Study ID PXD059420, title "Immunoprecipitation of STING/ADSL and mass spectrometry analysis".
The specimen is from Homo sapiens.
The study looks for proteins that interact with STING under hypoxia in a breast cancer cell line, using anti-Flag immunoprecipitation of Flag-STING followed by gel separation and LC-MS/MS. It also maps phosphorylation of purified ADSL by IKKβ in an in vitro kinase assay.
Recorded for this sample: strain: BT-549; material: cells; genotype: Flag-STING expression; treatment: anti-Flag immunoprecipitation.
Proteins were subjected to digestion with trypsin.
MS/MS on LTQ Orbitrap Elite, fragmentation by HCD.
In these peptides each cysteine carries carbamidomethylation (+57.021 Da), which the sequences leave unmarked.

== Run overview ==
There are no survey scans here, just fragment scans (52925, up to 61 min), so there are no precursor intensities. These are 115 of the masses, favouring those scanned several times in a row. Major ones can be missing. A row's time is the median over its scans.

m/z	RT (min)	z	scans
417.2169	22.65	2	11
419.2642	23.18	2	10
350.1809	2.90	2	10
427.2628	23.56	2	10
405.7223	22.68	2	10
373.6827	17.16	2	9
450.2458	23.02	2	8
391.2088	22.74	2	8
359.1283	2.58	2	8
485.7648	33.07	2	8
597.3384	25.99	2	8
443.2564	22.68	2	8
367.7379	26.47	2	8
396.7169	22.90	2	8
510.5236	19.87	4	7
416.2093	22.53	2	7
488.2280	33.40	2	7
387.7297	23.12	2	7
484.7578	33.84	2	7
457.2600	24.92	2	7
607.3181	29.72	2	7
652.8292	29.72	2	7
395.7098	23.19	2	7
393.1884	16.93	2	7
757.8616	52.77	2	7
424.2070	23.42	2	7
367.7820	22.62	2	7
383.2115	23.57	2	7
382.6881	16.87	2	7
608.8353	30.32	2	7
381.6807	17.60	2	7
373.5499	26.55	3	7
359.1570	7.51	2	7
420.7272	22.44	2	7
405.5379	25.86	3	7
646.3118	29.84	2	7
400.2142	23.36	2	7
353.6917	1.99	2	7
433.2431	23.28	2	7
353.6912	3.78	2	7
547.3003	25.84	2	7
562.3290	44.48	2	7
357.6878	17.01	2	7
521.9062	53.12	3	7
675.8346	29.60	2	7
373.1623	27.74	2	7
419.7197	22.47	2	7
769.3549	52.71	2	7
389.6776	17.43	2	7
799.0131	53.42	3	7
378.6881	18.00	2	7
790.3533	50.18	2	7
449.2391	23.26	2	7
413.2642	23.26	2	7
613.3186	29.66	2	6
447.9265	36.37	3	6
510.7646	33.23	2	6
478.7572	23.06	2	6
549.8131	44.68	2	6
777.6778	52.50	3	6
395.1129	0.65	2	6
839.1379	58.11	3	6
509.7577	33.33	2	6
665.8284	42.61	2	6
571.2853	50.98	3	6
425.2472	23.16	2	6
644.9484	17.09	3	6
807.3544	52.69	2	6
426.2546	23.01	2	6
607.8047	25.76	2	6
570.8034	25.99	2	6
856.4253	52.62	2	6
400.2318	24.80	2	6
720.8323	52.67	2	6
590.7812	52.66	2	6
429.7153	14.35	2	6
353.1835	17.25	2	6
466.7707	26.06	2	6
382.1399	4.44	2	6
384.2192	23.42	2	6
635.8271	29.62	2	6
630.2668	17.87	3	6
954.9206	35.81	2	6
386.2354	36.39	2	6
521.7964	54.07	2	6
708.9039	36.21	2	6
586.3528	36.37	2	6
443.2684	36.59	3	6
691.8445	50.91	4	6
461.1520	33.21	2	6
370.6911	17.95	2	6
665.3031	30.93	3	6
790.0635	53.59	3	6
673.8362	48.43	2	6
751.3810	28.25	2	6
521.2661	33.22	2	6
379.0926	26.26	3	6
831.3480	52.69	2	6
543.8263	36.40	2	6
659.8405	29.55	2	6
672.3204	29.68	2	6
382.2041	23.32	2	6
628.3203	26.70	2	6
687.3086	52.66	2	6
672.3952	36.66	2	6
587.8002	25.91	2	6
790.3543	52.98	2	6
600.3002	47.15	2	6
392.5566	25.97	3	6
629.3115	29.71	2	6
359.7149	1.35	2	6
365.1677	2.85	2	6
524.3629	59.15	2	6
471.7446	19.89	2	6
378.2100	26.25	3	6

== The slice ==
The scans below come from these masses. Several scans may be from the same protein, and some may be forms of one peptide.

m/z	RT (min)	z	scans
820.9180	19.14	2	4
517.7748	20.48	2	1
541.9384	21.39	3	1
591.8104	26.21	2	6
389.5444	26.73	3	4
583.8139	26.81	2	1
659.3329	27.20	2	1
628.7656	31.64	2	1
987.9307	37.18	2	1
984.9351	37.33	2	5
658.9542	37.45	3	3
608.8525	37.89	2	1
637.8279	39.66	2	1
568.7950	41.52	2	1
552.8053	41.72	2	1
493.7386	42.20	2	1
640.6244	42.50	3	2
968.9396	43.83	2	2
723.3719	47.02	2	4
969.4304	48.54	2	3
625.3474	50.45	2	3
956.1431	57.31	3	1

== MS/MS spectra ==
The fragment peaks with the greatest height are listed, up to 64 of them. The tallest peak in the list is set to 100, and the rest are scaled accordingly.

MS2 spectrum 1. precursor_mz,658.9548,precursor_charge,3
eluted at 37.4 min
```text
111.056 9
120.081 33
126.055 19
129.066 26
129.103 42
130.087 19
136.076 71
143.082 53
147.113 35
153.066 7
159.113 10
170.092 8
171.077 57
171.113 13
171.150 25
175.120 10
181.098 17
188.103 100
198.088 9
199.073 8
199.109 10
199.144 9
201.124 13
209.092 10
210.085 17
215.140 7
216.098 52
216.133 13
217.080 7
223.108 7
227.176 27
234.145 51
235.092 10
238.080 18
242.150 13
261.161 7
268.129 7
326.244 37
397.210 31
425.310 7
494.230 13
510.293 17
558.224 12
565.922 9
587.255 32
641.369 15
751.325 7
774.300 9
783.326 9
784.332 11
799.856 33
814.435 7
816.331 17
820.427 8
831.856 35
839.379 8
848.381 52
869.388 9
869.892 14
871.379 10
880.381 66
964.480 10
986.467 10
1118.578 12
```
Best candidate: NTPPTM(+15.99)DTDGSYFLYSK, carrying a sodium ion in place of a proton (+21.982 Da) at an undetermined site (85%)
What each peak is:
| m/z | ion |
|---|---|
| 147.113 | y1 |
| 234.145 | y2 |
| 397.210 | y3 |
| 199.109 | y3^2 |
| 510.293 | y4 |
| 820.427 | y6 |
| 964.480 | y8 |
| 783.326 | y13^2 |
| 831.856 | y14^2 |
| 880.381 | y15^2 |
| 587.255 | y15^3 |
| 216.098 | b2 |
| 129.103 | y1-H2O |
| 130.087 | y1-NH3 |
| 216.133 | y2-H2O |
| 751.325 | y13-CH4SO^2 |
| 799.856 | y14-CH4SO^2 |
| 848.381 | y15-CH4SO^2 |
| 871.379 | y15-H2O^2 |
| 198.088 | b2-H2O |
| 199.073 | b2-NH3 |
| 494.230 | b5-NH3 |
| 188.103 | a2 |
| 217.080 | internal DT |
| 261.161 | internal FL |
| 558.224 | internal PPTM(+15.99)D |
| 120.081 | F immonium |
| 136.076 | Y immonium |

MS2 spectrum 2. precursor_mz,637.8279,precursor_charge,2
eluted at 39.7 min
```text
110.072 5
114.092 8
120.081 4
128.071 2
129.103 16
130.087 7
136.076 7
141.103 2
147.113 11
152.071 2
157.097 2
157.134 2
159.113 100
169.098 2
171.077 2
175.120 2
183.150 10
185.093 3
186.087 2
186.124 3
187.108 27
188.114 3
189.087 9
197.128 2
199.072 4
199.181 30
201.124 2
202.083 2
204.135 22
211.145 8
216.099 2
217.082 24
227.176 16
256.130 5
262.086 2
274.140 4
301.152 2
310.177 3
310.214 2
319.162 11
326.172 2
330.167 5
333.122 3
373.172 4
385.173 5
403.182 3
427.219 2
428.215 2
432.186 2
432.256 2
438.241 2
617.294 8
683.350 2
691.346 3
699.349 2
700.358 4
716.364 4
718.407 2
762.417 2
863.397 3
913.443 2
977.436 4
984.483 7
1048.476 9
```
Best candidate: LLANM(+31.99)VYQYK (90%)
Source protein: Proteasome subunit beta type-5 (PSMB5, P28074)
What each peak is:
| m/z | ion |
|---|---|
| 147.113 | y1 |
| 310.177 | y2 |
| 438.241 | y3 |
| 700.358 | y5 |
| 863.397 | y6 |
| 977.436 | y7 |
| 1048.476 | y8 |
| 227.176 | b2 |
| 129.103 | y1-H2O |
| 130.087 | y1-NH3 |
| 683.350 | y5-NH3 |
| 199.181 | a2 |
| 136.076 | Y immonium |

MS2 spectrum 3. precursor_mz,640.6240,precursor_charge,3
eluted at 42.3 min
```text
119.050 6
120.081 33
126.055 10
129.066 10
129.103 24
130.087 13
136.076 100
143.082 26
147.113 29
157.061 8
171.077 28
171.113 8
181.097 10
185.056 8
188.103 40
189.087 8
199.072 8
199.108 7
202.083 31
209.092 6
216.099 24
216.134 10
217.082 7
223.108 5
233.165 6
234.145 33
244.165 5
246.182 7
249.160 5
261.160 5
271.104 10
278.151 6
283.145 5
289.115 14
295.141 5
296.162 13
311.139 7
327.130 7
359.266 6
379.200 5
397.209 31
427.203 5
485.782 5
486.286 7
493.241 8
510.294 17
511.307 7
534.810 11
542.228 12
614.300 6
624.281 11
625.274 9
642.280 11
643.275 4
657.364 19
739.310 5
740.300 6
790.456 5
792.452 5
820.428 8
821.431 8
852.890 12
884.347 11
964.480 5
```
Best candidate: no confident match

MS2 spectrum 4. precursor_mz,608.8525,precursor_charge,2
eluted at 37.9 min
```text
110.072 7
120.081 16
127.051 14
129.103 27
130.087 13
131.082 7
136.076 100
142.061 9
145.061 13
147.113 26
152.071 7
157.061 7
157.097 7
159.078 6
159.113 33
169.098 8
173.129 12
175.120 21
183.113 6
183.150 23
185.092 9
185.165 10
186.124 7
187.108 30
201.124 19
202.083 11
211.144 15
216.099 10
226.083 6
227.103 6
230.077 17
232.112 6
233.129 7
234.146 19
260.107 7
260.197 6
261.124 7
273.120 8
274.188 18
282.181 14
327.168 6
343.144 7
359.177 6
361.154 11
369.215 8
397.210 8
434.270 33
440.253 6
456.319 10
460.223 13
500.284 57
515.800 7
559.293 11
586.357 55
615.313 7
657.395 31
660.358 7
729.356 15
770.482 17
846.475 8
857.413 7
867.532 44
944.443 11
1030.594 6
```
Best candidate: SVYPLAPGTALK (99%)
What each peak is:
| m/z | ion |
|---|---|
| 147.113 | y1 |
| 260.197 | y2 |
| 586.357 | y6 |
| 657.395 | y7 |
| 770.482 | y8 |
| 867.532 | y9 |
| 434.270 | y9^2 |
| 1030.594 | y10 |
| 515.800 | y10^2 |
| 187.108 | b2 |
| 129.103 | y1-H2O |
| 130.087 | y1-NH3 |
| 169.098 | b2-H2O |
| 159.113 | a2 |
| 131.082 | internal GT-CO |
| 159.078 | internal GT |
| 183.150 | internal PL-CO |
| 211.144 | internal PL |
| 233.129 | internal YP-CO |
| 261.124 | internal YP |
| 282.181 | internal PLA |
| 327.168 | internal APGT |
| 440.253 | internal PGTAL |
| 136.076 | Y immonium |

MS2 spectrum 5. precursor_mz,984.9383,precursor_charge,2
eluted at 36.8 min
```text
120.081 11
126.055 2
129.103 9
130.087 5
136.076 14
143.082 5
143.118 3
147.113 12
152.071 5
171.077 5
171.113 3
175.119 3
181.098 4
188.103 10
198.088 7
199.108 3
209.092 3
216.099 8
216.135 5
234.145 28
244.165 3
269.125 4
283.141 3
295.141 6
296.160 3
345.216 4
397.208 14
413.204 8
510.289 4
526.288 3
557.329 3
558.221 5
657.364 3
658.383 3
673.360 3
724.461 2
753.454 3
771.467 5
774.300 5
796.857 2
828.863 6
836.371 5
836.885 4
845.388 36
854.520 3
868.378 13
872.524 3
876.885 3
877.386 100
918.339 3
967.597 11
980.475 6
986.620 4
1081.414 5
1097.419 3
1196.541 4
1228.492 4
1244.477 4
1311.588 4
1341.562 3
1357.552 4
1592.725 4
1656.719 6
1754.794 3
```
Best candidate: NTPPTM(+31.99)DTDGSYFLYSK (40%)
What each peak is:
| m/z | ion |
|---|---|
| 147.113 | y1 |
| 234.145 | y2 |
| 397.208 | y3 |
| 510.289 | y4 |
| 657.364 | y5 |
| 1656.719 | y14 |
| 828.863 | y14^2 |
| 877.386 | y15^2 |
| 216.099 | b2 |
| 129.103 | y1-H2O |
| 130.087 | y1-NH3 |
| 216.135 | y2-H2O |
| 868.378 | y15-H2O^2 |
| 198.088 | b2-H2O |
| 295.141 | b3-H2O |
| 188.103 | a2 |
| 171.113 | internal TP-CO |
| 181.098 | internal TP-H2O |
| 199.108 | internal TP |
| 296.160 | internal TPP |
| 120.081 | F immonium |
| 136.076 | Y immonium |

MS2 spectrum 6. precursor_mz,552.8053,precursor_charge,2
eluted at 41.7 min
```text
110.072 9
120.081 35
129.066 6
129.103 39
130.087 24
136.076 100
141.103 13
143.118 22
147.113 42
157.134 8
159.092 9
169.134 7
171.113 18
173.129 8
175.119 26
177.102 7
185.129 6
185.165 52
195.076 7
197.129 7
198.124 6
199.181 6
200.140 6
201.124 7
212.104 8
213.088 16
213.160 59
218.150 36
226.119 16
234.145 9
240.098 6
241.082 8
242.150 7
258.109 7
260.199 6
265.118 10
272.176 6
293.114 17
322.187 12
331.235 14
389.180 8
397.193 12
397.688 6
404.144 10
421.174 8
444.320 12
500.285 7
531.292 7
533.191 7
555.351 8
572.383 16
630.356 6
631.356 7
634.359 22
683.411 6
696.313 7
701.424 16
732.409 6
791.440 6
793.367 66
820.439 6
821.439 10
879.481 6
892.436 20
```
Best candidate: VIVPNMEFR (90%)
Source protein: Exportin-2 (CSE1L, P55060)
What each peak is:
| m/z | ion |
|---|---|
| 175.119 | y1 |
| 322.187 | y2 |
| 696.313 | y5 |
| 793.367 | y6 |
| 892.436 | y7 |
| 213.160 | b2 |
| 185.165 | a2 |
| 120.081 | F immonium |

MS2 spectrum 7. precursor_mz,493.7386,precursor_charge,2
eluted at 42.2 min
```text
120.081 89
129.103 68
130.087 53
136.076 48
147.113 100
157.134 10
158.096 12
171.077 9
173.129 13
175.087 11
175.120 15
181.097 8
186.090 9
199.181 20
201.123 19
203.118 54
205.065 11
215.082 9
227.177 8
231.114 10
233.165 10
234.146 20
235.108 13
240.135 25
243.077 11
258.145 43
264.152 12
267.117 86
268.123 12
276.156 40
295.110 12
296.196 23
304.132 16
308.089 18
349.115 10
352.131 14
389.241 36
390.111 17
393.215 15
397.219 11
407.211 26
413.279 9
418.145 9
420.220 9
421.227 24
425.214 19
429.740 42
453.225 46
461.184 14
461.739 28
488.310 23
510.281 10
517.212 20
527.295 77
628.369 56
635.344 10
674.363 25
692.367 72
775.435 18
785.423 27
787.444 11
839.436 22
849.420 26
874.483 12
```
Best candidate: M(+15.99)FGM(+15.99)VLEK (99%)
Source protein: Exportin-2 (CSE1L, P55060)
What each peak is:
| m/z | ion |
|---|---|
| 147.113 | y1 |
| 276.156 | y2 |
| 389.241 | y3 |
| 488.310 | y4 |
| 635.344 | y5 |
| 692.367 | y6 |
| 839.436 | y7 |
| 420.220 | y7^2 |
| 295.110 | b2 |
| 352.131 | b3 |
| 129.103 | y1-H2O |
| 130.087 | y1-NH3 |
| 258.145 | y2-H2O |
| 628.369 | y6-CH4SO |
| 775.435 | y7-CH4SO |
| 231.114 | b2-CH4SO |
| 267.117 | a2 |
| 461.739 | p-CH4SO^2 |
| 304.132 | internal GM(+15.99)V |
| 120.081 | F immonium |

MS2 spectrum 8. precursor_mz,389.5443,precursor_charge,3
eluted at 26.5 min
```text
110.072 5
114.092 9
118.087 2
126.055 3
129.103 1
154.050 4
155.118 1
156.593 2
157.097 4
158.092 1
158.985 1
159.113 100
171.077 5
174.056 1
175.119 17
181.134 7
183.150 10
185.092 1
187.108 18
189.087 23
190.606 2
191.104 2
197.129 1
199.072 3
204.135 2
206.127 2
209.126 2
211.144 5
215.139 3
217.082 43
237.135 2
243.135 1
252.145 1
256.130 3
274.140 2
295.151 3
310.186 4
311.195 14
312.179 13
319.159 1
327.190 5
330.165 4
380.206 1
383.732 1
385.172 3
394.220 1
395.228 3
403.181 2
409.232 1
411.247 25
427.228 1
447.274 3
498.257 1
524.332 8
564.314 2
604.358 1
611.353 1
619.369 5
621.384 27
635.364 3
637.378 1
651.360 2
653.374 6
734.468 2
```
Best candidate: DTVSIIPEHR (95%)
Source protein: Cell adhesion molecule DSCAML1 (DSCAML1, Q8TD84)
What each peak is:
| m/z | ion |
|---|---|
| 175.119 | y1 |
| 312.179 | y2 |
| 156.593 | y2^2 |
| 651.360 | y5 |
| 217.082 | b2 |
| 403.181 | b4 |
| 158.092 | y1-NH3 |
| 295.151 | y2-NH3 |
| 199.072 | b2-H2O |
| 385.172 | b4-H2O |
| 498.257 | b5-H2O |
| 189.087 | a2 |
| 110.072 | H immonium |

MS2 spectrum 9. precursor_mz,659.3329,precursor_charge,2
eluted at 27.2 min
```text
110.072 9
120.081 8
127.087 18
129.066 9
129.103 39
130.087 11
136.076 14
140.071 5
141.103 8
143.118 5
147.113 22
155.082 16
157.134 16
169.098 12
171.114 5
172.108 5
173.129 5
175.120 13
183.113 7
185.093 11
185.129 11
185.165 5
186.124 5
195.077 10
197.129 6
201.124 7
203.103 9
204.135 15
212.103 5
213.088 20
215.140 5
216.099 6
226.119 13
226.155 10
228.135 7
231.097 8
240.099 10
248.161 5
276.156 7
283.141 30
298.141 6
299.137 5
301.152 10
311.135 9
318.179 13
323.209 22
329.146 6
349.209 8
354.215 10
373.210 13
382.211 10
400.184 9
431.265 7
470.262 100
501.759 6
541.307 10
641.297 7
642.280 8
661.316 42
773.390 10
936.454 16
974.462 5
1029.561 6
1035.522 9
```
Best candidate: GPQVYTMAPPKE (99%)
What each peak is:
| m/z | ion |
|---|---|
| 276.156 | y2 |
| 373.210 | y3 |
| 470.262 | y4 |
| 773.390 | y7 |
| 936.454 | y8 |
| 1035.522 | y9 |
| 155.082 | b2 |
| 283.141 | b3 |
| 382.211 | b4 |
| 127.087 | a2 |
| 354.215 | a4 |
| 323.209 | internal PPK |
| 136.076 | Y immonium |

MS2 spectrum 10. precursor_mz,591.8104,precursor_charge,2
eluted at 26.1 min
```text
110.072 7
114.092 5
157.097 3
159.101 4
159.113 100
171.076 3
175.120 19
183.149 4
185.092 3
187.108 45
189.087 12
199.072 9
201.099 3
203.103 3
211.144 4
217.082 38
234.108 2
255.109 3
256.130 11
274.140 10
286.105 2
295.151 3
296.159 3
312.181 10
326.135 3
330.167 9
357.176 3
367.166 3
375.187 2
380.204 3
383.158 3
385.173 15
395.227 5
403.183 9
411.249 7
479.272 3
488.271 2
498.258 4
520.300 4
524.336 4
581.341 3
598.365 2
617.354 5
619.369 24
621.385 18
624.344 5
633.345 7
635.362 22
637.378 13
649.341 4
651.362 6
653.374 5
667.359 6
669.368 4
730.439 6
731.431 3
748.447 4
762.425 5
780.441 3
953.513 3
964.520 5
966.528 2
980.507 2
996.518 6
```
Against scan 8, this peptide measures about 16.00 Da heavier. The peaks in common include scan 8's b2, b4, y1 and y2. Shifted by that mass: scan 8's y5 to 667.359.
Best candidate: DTVSIIP(+15.99)EHR (60%)
Source protein: Cell adhesion molecule DSCAML1 (DSCAML1, Q8TD84), if the peptide is right
What each peak is:
| m/z | ion |
|---|---|
| 175.120 | y1 |
| 312.181 | y2 |
| 667.359 | y5 |
| 780.441 | y6 |
| 966.528 | y8 |
| 217.082 | b2 |
| 403.183 | b4 |
| 295.151 | y2-NH3 |
| 649.341 | y5-H2O |
| 762.425 | y6-H2O |
| 199.072 | b2-H2O |
| 385.173 | b4-H2O |
| 498.258 | b5-H2O |
| 189.087 | a2 |
| 375.187 | a4 |
| 110.072 | H immonium |

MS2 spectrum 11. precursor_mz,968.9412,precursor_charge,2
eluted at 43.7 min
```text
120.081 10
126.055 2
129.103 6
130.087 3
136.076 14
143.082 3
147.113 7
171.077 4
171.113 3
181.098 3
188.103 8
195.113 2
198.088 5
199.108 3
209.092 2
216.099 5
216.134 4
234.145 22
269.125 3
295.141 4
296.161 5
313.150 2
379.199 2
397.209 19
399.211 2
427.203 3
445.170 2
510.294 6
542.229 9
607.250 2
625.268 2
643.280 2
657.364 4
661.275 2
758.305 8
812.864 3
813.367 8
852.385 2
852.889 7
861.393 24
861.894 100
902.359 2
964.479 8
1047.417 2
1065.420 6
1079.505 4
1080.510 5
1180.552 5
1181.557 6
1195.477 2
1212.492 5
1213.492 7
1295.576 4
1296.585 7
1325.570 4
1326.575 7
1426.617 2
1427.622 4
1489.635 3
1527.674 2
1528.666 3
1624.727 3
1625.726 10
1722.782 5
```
Compared with scan 1, the neutral mass is about 37.97 Da lighter. Shared peaks include scan 1's b2, y1, y2, y3, y4 and y8. Shifted by that mass, divided by the ion's charge: that scan's y14^2 to 812.864, y15^2 to 861.393.
Best candidate: NTPPTMDTDGSYFLYSK (99%)
What each peak is:
| m/z | ion |
|---|---|
| 147.113 | y1 |
| 234.145 | y2 |
| 397.209 | y3 |
| 510.294 | y4 |
| 657.364 | y5 |
| 964.479 | y8 |
| 1079.505 | y9 |
| 1180.552 | y10 |
| 1295.576 | y11 |
| 1426.617 | y12 |
| 1527.674 | y13 |
| 1624.727 | y14 |
| 812.864 | y14^2 |
| 861.393 | y15^2 |
| 216.099 | b2 |
| 313.150 | b3 |
| 129.103 | y1-H2O |
| 130.087 | y1-NH3 |
| 216.134 | y2-H2O |
| 379.199 | y3-H2O |
| 852.385 | y15-H2O^2 |
| 198.088 | b2-H2O |
| 295.141 | b3-H2O |
| 625.268 | b6-NH3 |
| 188.103 | a2 |
| 171.113 | internal TP-CO |
| 181.098 | internal TP-H2O |
| 195.113 | internal PP |
| 199.108 | internal TP |
| 296.161 | internal TPP |
| 427.203 | internal PPTM |
| 542.229 | internal PPTMD |
| 643.280 | internal PPTMDT |
| 120.081 | F immonium |
| 136.076 | Y immonium |
| 1080.510 | y9 isotope |
| 1181.557 | y10 isotope |
| 1427.622 | y12 isotope |

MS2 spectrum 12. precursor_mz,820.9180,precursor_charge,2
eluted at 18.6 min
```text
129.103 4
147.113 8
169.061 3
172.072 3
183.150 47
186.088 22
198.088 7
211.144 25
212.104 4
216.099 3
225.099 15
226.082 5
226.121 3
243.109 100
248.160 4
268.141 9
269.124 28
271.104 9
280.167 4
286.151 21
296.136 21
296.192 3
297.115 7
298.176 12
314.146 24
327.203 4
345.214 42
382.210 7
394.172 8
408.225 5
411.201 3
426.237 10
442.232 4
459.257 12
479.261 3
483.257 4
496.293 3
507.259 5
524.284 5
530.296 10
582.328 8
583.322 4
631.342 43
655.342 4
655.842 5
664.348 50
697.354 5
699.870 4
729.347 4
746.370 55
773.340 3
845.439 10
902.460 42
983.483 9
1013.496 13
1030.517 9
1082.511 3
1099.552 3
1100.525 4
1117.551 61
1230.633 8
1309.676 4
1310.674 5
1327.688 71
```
Best candidate: ANGAPISQGVDTANPTK (98%)
What each peak is:
| m/z | ion |
|---|---|
| 147.113 | y1 |
| 248.160 | y2 |
| 345.214 | y3 |
| 459.257 | y4 |
| 530.296 | y5 |
| 631.342 | y6 |
| 746.370 | y7 |
| 845.439 | y8 |
| 902.460 | y9 |
| 1030.517 | y10 |
| 1117.551 | y11 |
| 1230.633 | y12 |
| 1327.688 | y13 |
| 664.348 | y13^2 |
| 699.870 | y14^2 |
| 186.088 | b2 |
| 243.109 | b3 |
| 314.146 | b4 |
| 411.201 | b5 |
| 524.284 | b6 |
| 129.103 | y1-H2O |
| 327.203 | y3-H2O |
| 442.232 | y4-NH3 |
| 729.347 | y7-NH3 |
| 1013.496 | y10-NH3 |
| 1100.525 | y11-NH3 |
| 1309.676 | y13-H2O |
| 655.342 | y13-H2O^2 |
| 169.061 | b2-NH3 |
| 225.099 | b3-H2O |
| 226.082 | b3-NH3 |
| 296.136 | b4-H2O |
| 394.172 | b5-NH3 |
| 507.259 | b6-NH3 |
| 286.151 | a4 |
| 496.293 | a6 |
| 172.072 | internal NG |
| 183.150 | internal PI-CO |
| 198.088 | internal SQ-H2O |
| 211.144 | internal PI |
| 212.104 | internal NP |
| 216.099 | internal SQ |
| 226.121 | internal GAP |
| 280.167 | internal PIS-H2O |
| 298.176 | internal PIS |
| 426.237 | internal PISQ |
| 483.257 | internal PISQG |
| 582.328 | internal PISQGV |
| 655.842 | y13-H2O^2 isotope |
| 1310.674 | y13-H2O isotope |

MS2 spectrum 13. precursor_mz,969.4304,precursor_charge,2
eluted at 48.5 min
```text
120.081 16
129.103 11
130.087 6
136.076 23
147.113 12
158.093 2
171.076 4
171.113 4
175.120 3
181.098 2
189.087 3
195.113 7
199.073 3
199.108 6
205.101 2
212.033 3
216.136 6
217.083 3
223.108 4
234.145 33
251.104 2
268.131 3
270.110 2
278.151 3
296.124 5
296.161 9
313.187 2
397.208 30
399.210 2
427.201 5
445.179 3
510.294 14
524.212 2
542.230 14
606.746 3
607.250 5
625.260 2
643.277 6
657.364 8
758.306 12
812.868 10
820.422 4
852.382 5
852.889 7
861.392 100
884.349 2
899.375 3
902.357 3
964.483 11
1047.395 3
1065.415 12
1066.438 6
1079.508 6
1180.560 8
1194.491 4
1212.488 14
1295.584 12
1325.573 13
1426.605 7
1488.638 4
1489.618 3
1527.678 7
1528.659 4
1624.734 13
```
Against scan 11, this peptide measures about 0.98 Da heavier. The peaks in common include scan 11's y8, y9, y10, y11, y13, y14, y14^2 and y15^2. Shifted by that mass: scan 11's b2 to 217.083.
Best candidate: N(+0.98)TPPTMDTDGSYFLYSK (98%)
What each peak is:
| m/z | ion |
|---|---|
| 147.113 | y1 |
| 234.145 | y2 |
| 397.208 | y3 |
| 510.294 | y4 |
| 657.364 | y5 |
| 820.422 | y6 |
| 964.483 | y8 |
| 1079.508 | y9 |
| 1180.560 | y10 |
| 1295.584 | y11 |
| 1527.678 | y13 |
| 1624.734 | y14 |
| 812.868 | y14^2 |
| 861.392 | y15^2 |
| 217.083 | b2 |
| 643.277 | b6 |
| 758.306 | b7 |
| 129.103 | y1-H2O |
| 130.087 | y1-NH3 |
| 216.136 | y2-H2O |
| 852.382 | y15-H2O^2 |
| 852.889 | y15-NH3^2 |
| 199.073 | b2-H2O |
| 296.124 | b3-H2O |
| 625.260 | b6-H2O |
| 189.087 | a2 |
| 171.113 | internal TP-CO |
| 181.098 | internal TP-H2O |
| 195.113 | internal PP |
| 199.108 | internal TP |
| 223.108 | internal SY-CO |
| 251.104 | internal SY |
| 278.151 | internal TPP-H2O |
| 296.161 | internal TPP |
| 427.201 | internal PPTM |
| 445.179 | internal PTMD |
| 542.230 | internal PPTMD |
| 120.081 | F immonium |
| 136.076 | Y immonium |

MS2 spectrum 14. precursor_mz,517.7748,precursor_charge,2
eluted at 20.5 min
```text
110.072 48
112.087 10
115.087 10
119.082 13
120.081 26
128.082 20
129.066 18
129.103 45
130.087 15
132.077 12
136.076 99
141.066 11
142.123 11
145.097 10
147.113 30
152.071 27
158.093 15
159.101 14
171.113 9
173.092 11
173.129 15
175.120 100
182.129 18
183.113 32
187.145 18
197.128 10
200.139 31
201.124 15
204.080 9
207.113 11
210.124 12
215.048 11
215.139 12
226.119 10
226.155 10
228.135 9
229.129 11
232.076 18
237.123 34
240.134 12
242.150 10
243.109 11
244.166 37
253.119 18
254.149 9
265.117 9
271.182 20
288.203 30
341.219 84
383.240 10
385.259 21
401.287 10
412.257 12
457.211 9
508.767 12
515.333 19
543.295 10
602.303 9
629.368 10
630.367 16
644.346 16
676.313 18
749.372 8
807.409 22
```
Best candidate: QVYTMAPPK (99%)
What each peak is:
| m/z | ion |
|---|---|
| 147.113 | y1 |
| 244.166 | y2 |
| 341.219 | y3 |
| 412.257 | y4 |
| 543.295 | y5 |
| 644.346 | y6 |
| 807.409 | y7 |
| 228.135 | b2 |
| 129.103 | y1-H2O |
| 130.087 | y1-NH3 |
| 226.155 | y2-H2O |
| 210.124 | b2-H2O |
| 676.313 | b6-H2O |
| 200.139 | a2 |
| 508.767 | p-H2O^2 |
| 136.076 | Y immonium |

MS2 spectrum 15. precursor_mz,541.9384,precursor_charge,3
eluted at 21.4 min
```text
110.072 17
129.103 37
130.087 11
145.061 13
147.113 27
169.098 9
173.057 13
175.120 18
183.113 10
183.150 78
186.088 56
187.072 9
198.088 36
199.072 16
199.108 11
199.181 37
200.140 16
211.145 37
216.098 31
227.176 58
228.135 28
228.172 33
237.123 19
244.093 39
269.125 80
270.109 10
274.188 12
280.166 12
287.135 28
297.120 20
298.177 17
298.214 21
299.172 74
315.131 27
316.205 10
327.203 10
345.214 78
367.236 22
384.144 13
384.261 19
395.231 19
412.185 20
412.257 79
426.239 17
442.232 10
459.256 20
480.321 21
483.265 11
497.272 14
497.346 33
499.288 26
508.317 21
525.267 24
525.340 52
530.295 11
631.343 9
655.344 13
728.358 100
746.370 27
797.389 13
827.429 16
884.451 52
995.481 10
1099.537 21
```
Best candidate: ANGAPISQ(-17.03)GVDTANPTK (20%) / AN(-17.03)GAPISQGVDTANPTK (5%)
What each peak is, assuming the first:
| m/z | ion |
|---|---|
| 147.113 | y1 |
| 345.214 | y3 |
| 459.256 | y4 |
| 530.295 | y5 |
| 631.343 | y6 |
| 746.370 | y7 |
| 186.088 | b2 |
| 129.103 | y1-H2O |
| 130.087 | y1-NH3 |
| 327.203 | y3-H2O |
| 442.232 | y4-NH3 |
| 728.358 | y7-H2O |
| 827.429 | y8-H2O |
| 884.451 | y9-H2O |
| 995.481 | y10-H2O |
| 297.120 | b4-NH3 |
| 269.125 | internal TAN-H2O |
| 280.166 | internal PIS-H2O |
| 287.135 | internal TAN |
| 298.177 | internal PIS |

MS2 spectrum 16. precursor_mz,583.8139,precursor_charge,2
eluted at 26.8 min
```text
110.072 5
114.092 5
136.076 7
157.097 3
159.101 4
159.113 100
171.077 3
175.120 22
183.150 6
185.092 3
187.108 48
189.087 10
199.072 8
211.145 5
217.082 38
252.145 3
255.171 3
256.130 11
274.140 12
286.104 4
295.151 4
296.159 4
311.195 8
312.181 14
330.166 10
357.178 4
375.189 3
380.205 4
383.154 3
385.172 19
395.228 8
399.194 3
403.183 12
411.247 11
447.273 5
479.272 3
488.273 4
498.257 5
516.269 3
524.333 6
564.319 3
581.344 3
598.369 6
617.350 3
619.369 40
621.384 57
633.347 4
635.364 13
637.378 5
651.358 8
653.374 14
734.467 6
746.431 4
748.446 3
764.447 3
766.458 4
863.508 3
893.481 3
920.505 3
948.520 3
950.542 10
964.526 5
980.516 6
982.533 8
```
The same neutral mass as scan 8, in a different charge state and at about the same time. Recurring here: that scan's b2, b4, y1, y2 and y5.
Best candidate: DTVSIIPEHR (95%)
Source protein: Cell adhesion molecule DSCAML1 (DSCAML1, Q8TD84)
What each peak is:
| m/z | ion |
|---|---|
| 175.120 | y1 |
| 312.181 | y2 |
| 651.358 | y5 |
| 764.447 | y6 |
| 950.542 | y8 |
| 217.082 | b2 |
| 403.183 | b4 |
| 516.269 | b5 |
| 295.151 | y2-NH3 |
| 633.347 | y5-H2O |
| 746.431 | y6-H2O |
| 199.072 | b2-H2O |
| 385.172 | b4-H2O |
| 498.257 | b5-H2O |
| 189.087 | a2 |
| 375.189 | a4 |
| 488.273 | a5 |
| 110.072 | H immonium |

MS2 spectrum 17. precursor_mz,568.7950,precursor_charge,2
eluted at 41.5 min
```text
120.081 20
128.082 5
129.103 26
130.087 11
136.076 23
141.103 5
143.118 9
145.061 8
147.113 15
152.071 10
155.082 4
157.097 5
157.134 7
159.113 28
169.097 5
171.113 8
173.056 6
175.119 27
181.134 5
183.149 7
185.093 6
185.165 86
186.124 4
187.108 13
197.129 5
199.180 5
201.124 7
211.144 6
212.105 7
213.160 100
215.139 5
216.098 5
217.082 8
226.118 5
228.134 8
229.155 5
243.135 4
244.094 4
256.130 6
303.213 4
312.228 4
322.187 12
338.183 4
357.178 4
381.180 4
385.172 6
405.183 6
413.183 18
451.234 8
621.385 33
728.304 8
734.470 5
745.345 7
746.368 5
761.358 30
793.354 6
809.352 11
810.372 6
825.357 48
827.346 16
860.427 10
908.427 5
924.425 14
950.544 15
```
Compared with scan 6, this peptide measures about 31.98 Da heavier. Shared peaks include that scan's b2, y1 and y2. Moved by the same mass: that scan's y5 to 728.304, y6 to 825.357, y7 to 924.425.
Best candidate: VIVPNM(+31.99)EFR (90%)
Source protein: Exportin-2 (CSE1L, P55060)
What each peak is:
| m/z | ion |
|---|---|
| 175.119 | y1 |
| 322.187 | y2 |
| 451.234 | y3 |
| 728.304 | y5 |
| 825.357 | y6 |
| 413.183 | y6^2 |
| 924.425 | y7 |
| 213.160 | b2 |
| 312.228 | b3 |
| 185.165 | a2 |
| 197.129 | internal VP |
| 212.105 | internal PN |
| 120.081 | F immonium |

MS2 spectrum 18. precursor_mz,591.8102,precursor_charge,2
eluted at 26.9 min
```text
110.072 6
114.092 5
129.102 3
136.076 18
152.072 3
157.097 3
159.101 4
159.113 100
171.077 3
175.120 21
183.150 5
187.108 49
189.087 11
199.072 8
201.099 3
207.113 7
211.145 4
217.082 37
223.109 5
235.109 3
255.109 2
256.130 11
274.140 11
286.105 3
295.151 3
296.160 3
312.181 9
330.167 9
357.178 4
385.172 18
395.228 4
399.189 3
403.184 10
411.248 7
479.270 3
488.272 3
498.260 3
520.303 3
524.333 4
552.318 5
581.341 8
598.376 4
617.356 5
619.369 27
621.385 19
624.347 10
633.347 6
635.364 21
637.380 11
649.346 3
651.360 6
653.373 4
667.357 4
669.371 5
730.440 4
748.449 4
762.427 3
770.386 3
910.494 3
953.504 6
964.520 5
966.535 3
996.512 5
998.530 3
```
Against scan 16, this peptide measures about 15.99 Da heavier. Recurring here: scan 16's b2, b4, y1 and y2. Moved by the same mass: that scan's y5 to 667.357, y8 to 966.535.
Best candidate: DTVSIIP(+15.99)EHR (65%)
Source protein: Cell adhesion molecule DSCAML1 (DSCAML1, Q8TD84), if the peptide is right
What each peak is:
| m/z | ion |
|---|---|
| 175.120 | y1 |
| 312.181 | y2 |
| 667.357 | y5 |
| 966.535 | y8 |
| 217.082 | b2 |
| 403.184 | b4 |
| 295.151 | y2-NH3 |
| 649.346 | y5-H2O |
| 762.427 | y6-H2O |
| 199.072 | b2-H2O |
| 385.172 | b4-H2O |
| 498.260 | b5-H2O |
| 189.087 | a2 |
| 110.072 | H immonium |

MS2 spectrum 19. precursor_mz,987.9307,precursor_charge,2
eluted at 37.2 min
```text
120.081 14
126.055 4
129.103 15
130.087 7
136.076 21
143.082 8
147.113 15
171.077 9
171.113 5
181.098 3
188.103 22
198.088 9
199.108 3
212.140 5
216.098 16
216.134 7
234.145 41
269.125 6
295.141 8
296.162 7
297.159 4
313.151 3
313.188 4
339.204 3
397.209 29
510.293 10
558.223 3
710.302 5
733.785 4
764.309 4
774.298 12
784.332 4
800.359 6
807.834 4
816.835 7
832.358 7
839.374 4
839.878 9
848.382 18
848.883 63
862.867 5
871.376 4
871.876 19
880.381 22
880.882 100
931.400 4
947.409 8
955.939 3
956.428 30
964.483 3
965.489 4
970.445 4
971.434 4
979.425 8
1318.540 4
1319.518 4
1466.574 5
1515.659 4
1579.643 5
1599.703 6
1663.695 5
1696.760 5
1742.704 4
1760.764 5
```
Best candidate: NTPPTM(+15.99)DTDGSYFLYSK plus a sodium ion in place of a proton (+21.982 Da), site not determined (35%)
What each peak is:
| m/z | ion |
|---|---|
| 147.113 | y1 |
| 234.145 | y2 |
| 397.209 | y3 |
| 510.293 | y4 |
| 964.483 | y8 |
| 880.381 | y15^2 |
| 216.098 | b2 |
| 313.151 | b3 |
| 129.103 | y1-H2O |
| 130.087 | y1-NH3 |
| 216.134 | y2-H2O |
| 848.382 | y15-CH4SO^2 |
| 871.376 | y15-H2O^2 |
| 198.088 | b2-H2O |
| 295.141 | b3-H2O |
| 188.103 | a2 |
| 296.162 | internal TPP |
| 558.223 | internal PPTM(+15.99)D |
| 120.081 | F immonium |
| 136.076 | Y immonium |

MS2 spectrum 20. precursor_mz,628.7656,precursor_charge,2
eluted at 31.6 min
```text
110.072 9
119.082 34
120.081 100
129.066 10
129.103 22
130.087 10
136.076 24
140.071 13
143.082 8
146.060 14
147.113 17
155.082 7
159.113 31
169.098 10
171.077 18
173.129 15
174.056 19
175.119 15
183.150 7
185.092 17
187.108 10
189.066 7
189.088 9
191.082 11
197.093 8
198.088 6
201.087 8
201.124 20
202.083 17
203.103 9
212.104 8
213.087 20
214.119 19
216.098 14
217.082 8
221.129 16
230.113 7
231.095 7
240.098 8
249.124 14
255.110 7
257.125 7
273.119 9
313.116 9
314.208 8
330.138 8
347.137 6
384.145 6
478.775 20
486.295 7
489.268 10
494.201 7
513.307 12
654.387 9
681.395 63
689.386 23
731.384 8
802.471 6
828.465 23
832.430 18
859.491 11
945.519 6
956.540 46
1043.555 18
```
Best candidate: unidentified

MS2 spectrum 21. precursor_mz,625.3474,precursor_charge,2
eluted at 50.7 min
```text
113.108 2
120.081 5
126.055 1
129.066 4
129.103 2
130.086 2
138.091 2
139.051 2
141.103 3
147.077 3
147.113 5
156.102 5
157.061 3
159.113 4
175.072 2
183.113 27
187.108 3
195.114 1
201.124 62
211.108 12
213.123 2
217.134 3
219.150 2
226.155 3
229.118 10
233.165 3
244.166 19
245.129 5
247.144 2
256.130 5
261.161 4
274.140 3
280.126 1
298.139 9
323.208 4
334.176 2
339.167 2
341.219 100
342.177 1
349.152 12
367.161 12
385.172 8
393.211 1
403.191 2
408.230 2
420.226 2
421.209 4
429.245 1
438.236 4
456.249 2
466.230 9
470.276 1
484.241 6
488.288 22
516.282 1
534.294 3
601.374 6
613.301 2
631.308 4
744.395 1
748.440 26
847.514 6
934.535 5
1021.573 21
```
Best candidate: EVSSVFIFPPK (99%)
What each peak is:
| m/z | ion |
|---|---|
| 147.113 | y1 |
| 244.166 | y2 |
| 341.219 | y3 |
| 488.288 | y4 |
| 601.374 | y5 |
| 748.440 | y6 |
| 847.514 | y7 |
| 934.535 | y8 |
| 1021.573 | y9 |
| 229.118 | b2 |
| 129.103 | y1-H2O |
| 130.086 | y1-NH3 |
| 226.155 | y2-H2O |
| 323.208 | y3-H2O |
| 470.276 | y4-H2O |
| 211.108 | b2-H2O |
| 298.139 | b3-H2O |
| 385.172 | b4-H2O |
| 484.241 | b5-H2O |
| 631.308 | b6-H2O |
| 744.395 | b7-H2O |
| 201.124 | a2 |
| 147.077 | internal SS-CO |
| 157.061 | internal SS-H2O |
| 159.113 | internal VS-CO |
| 175.072 | internal SS |
| 187.108 | internal VS |
| 195.114 | internal PP |
| 217.134 | internal FP-CO |
| 219.150 | internal VF-CO |
| 233.165 | internal FI-CO |
| 245.129 | internal FP |
| 247.144 | internal VF |
| 256.130 | internal VSS-H2O |
| 261.161 | internal FI |
| 274.140 | internal VSS |
| 334.176 | internal SVF |
| 408.230 | internal FIF |
| 421.209 | internal SSVF |
| 120.081 | F immonium |

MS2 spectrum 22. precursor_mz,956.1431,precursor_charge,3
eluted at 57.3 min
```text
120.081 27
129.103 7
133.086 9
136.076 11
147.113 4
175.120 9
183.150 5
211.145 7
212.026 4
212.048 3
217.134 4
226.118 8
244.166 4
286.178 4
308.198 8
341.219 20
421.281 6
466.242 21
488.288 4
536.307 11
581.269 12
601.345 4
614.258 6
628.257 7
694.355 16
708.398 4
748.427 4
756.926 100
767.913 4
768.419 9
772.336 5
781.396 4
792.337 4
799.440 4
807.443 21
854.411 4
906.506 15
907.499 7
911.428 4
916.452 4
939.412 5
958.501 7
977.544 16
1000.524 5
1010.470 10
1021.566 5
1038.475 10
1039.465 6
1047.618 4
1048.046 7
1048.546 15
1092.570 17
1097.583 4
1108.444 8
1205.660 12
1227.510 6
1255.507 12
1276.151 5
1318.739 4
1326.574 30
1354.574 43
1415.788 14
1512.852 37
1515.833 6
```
Best candidate: SNDPQMVAENFVPPLLDAVLIDYQR plus a sodium ion in place of a proton (+21.982 Da), site not determined (90%)
Source protein: Exportin-1 (XPO1, O14980)
What each peak is:
| m/z | ion |
|---|---|
| 175.120 | y1 |
| 466.242 | y3 |
| 581.269 | y4 |
| 694.355 | y5 |
| 807.443 | y6 |
| 906.506 | y7 |
| 977.544 | y8 |
| 1092.570 | y9 |
| 1205.660 | y10 |
| 1318.739 | y11 |
| 1415.788 | y12 |
| 708.398 | y12^2 |
| 1512.852 | y13 |
| 756.926 | y13^2 |
| 1048.046 | y18^2 |
| 1097.583 | y19^2 |
| 772.336 | b7 |
| 1108.444 | b10 |
| 1255.507 | b11 |
| 1354.574 | b12 |
| 1227.510 | a11 |
| 1326.574 | a12 |
| 183.150 | internal PL-CO |
| 211.145 | internal PL |
| 226.118 | internal PQ |
| 308.198 | internal PPL |
| 421.281 | internal PPLL |
| 536.307 | internal PPLLD |
| 120.081 | F immonium |
| 136.076 | Y immonium |
| 1048.546 | y18^2 isotope |

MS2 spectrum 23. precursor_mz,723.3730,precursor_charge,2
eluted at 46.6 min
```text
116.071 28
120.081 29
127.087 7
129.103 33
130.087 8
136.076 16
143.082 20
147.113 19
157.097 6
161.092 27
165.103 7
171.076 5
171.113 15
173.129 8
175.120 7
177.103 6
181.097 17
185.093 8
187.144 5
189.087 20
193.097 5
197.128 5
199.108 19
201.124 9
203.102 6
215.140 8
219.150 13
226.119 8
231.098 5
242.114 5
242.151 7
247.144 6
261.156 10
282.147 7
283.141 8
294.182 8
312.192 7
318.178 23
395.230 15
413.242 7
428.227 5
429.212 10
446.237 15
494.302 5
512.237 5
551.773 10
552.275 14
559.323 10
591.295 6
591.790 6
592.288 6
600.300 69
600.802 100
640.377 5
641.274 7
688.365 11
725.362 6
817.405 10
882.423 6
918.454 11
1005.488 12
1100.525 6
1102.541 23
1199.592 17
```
Best candidate: VFPPSTEELQGNK (99%)
What each peak is:
| m/z | ion |
|---|---|
| 147.113 | y1 |
| 261.156 | y2 |
| 318.178 | y3 |
| 446.237 | y4 |
| 559.323 | y5 |
| 688.365 | y6 |
| 817.405 | y7 |
| 918.454 | y8 |
| 1005.488 | y9 |
| 1102.541 | y10 |
| 551.773 | y10^2 |
| 1199.592 | y11 |
| 600.300 | y11^2 |
| 247.144 | b2 |
| 129.103 | y1-H2O |
| 130.087 | y1-NH3 |
| 428.227 | y4-H2O |
| 429.212 | y4-NH3 |
| 591.295 | y11-H2O^2 |
| 591.790 | y11-NH3^2 |
| 219.150 | a2 |
| 282.147 | internal PPS |
| 512.237 | internal PPSTE |
| 120.081 | F immonium |
| 552.275 | y10^2 isotope |
| 592.288 | y11-NH3^2 isotope |
| 600.802 | y11^2 isotope |

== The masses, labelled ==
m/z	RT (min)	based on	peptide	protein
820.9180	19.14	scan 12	ANGAPISQGVDTANPTK	-
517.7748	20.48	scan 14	QVYTMAPPK	-
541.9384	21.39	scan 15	ANGAPISQ(-17.03)GVDTANPTK (only a guess)	-
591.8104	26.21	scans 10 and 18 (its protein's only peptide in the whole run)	DTVSIIP(+15.99)EHR (uncertain)	DSCAML1, if the peptide is right (rests on one peptide)
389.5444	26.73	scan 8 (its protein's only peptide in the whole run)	DTVSIIPEHR	DSCAML1 (rests on one peptide)
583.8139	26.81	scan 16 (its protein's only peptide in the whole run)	DTVSIIPEHR	DSCAML1 (rests on one peptide)
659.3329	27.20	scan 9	GPQVYTMAPPKE	-
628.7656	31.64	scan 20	unknown	-
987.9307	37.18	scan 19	NTPPTM(+15.99)DTDGSYFLYSK plus a sodium ion in place of a proton (+21.982 Da), site not determined (only a guess)	-
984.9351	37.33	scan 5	NTPPTM(+31.99)DTDGSYFLYSK (only a guess)	-
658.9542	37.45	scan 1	NTPPTM(+15.99)DTDGSYFLYSK plus a sodium ion in place of a proton (+21.982 Da), site not determined	-
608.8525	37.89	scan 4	SVYPLAPGTALK	-
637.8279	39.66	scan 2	LLANM(+31.99)VYQYK	PSMB5
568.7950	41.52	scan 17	VIVPNM(+31.99)EFR	CSE1L
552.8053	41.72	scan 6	VIVPNMEFR	CSE1L
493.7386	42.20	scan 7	M(+15.99)FGM(+15.99)VLEK	CSE1L
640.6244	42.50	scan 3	unknown	-
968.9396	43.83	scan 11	NTPPTMDTDGSYFLYSK	-
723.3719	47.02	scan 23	VFPPSTEELQGNK	-
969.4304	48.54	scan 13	N(+0.98)TPPTMDTDGSYFLYSK	-
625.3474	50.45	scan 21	EVSSVFIFPPK	-
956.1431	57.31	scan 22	SNDPQMVAENFVPPLLDAVLIDYQR with a sodium ion in place of a proton (+21.982 Da) (unlocalised)	XPO1

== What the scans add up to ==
- Scans 6, 7 and 17: 2 peptides of Exportin-2 (CSE1L, P55060). These scans cover residues 347-355 and 817-824 of its 971 residues.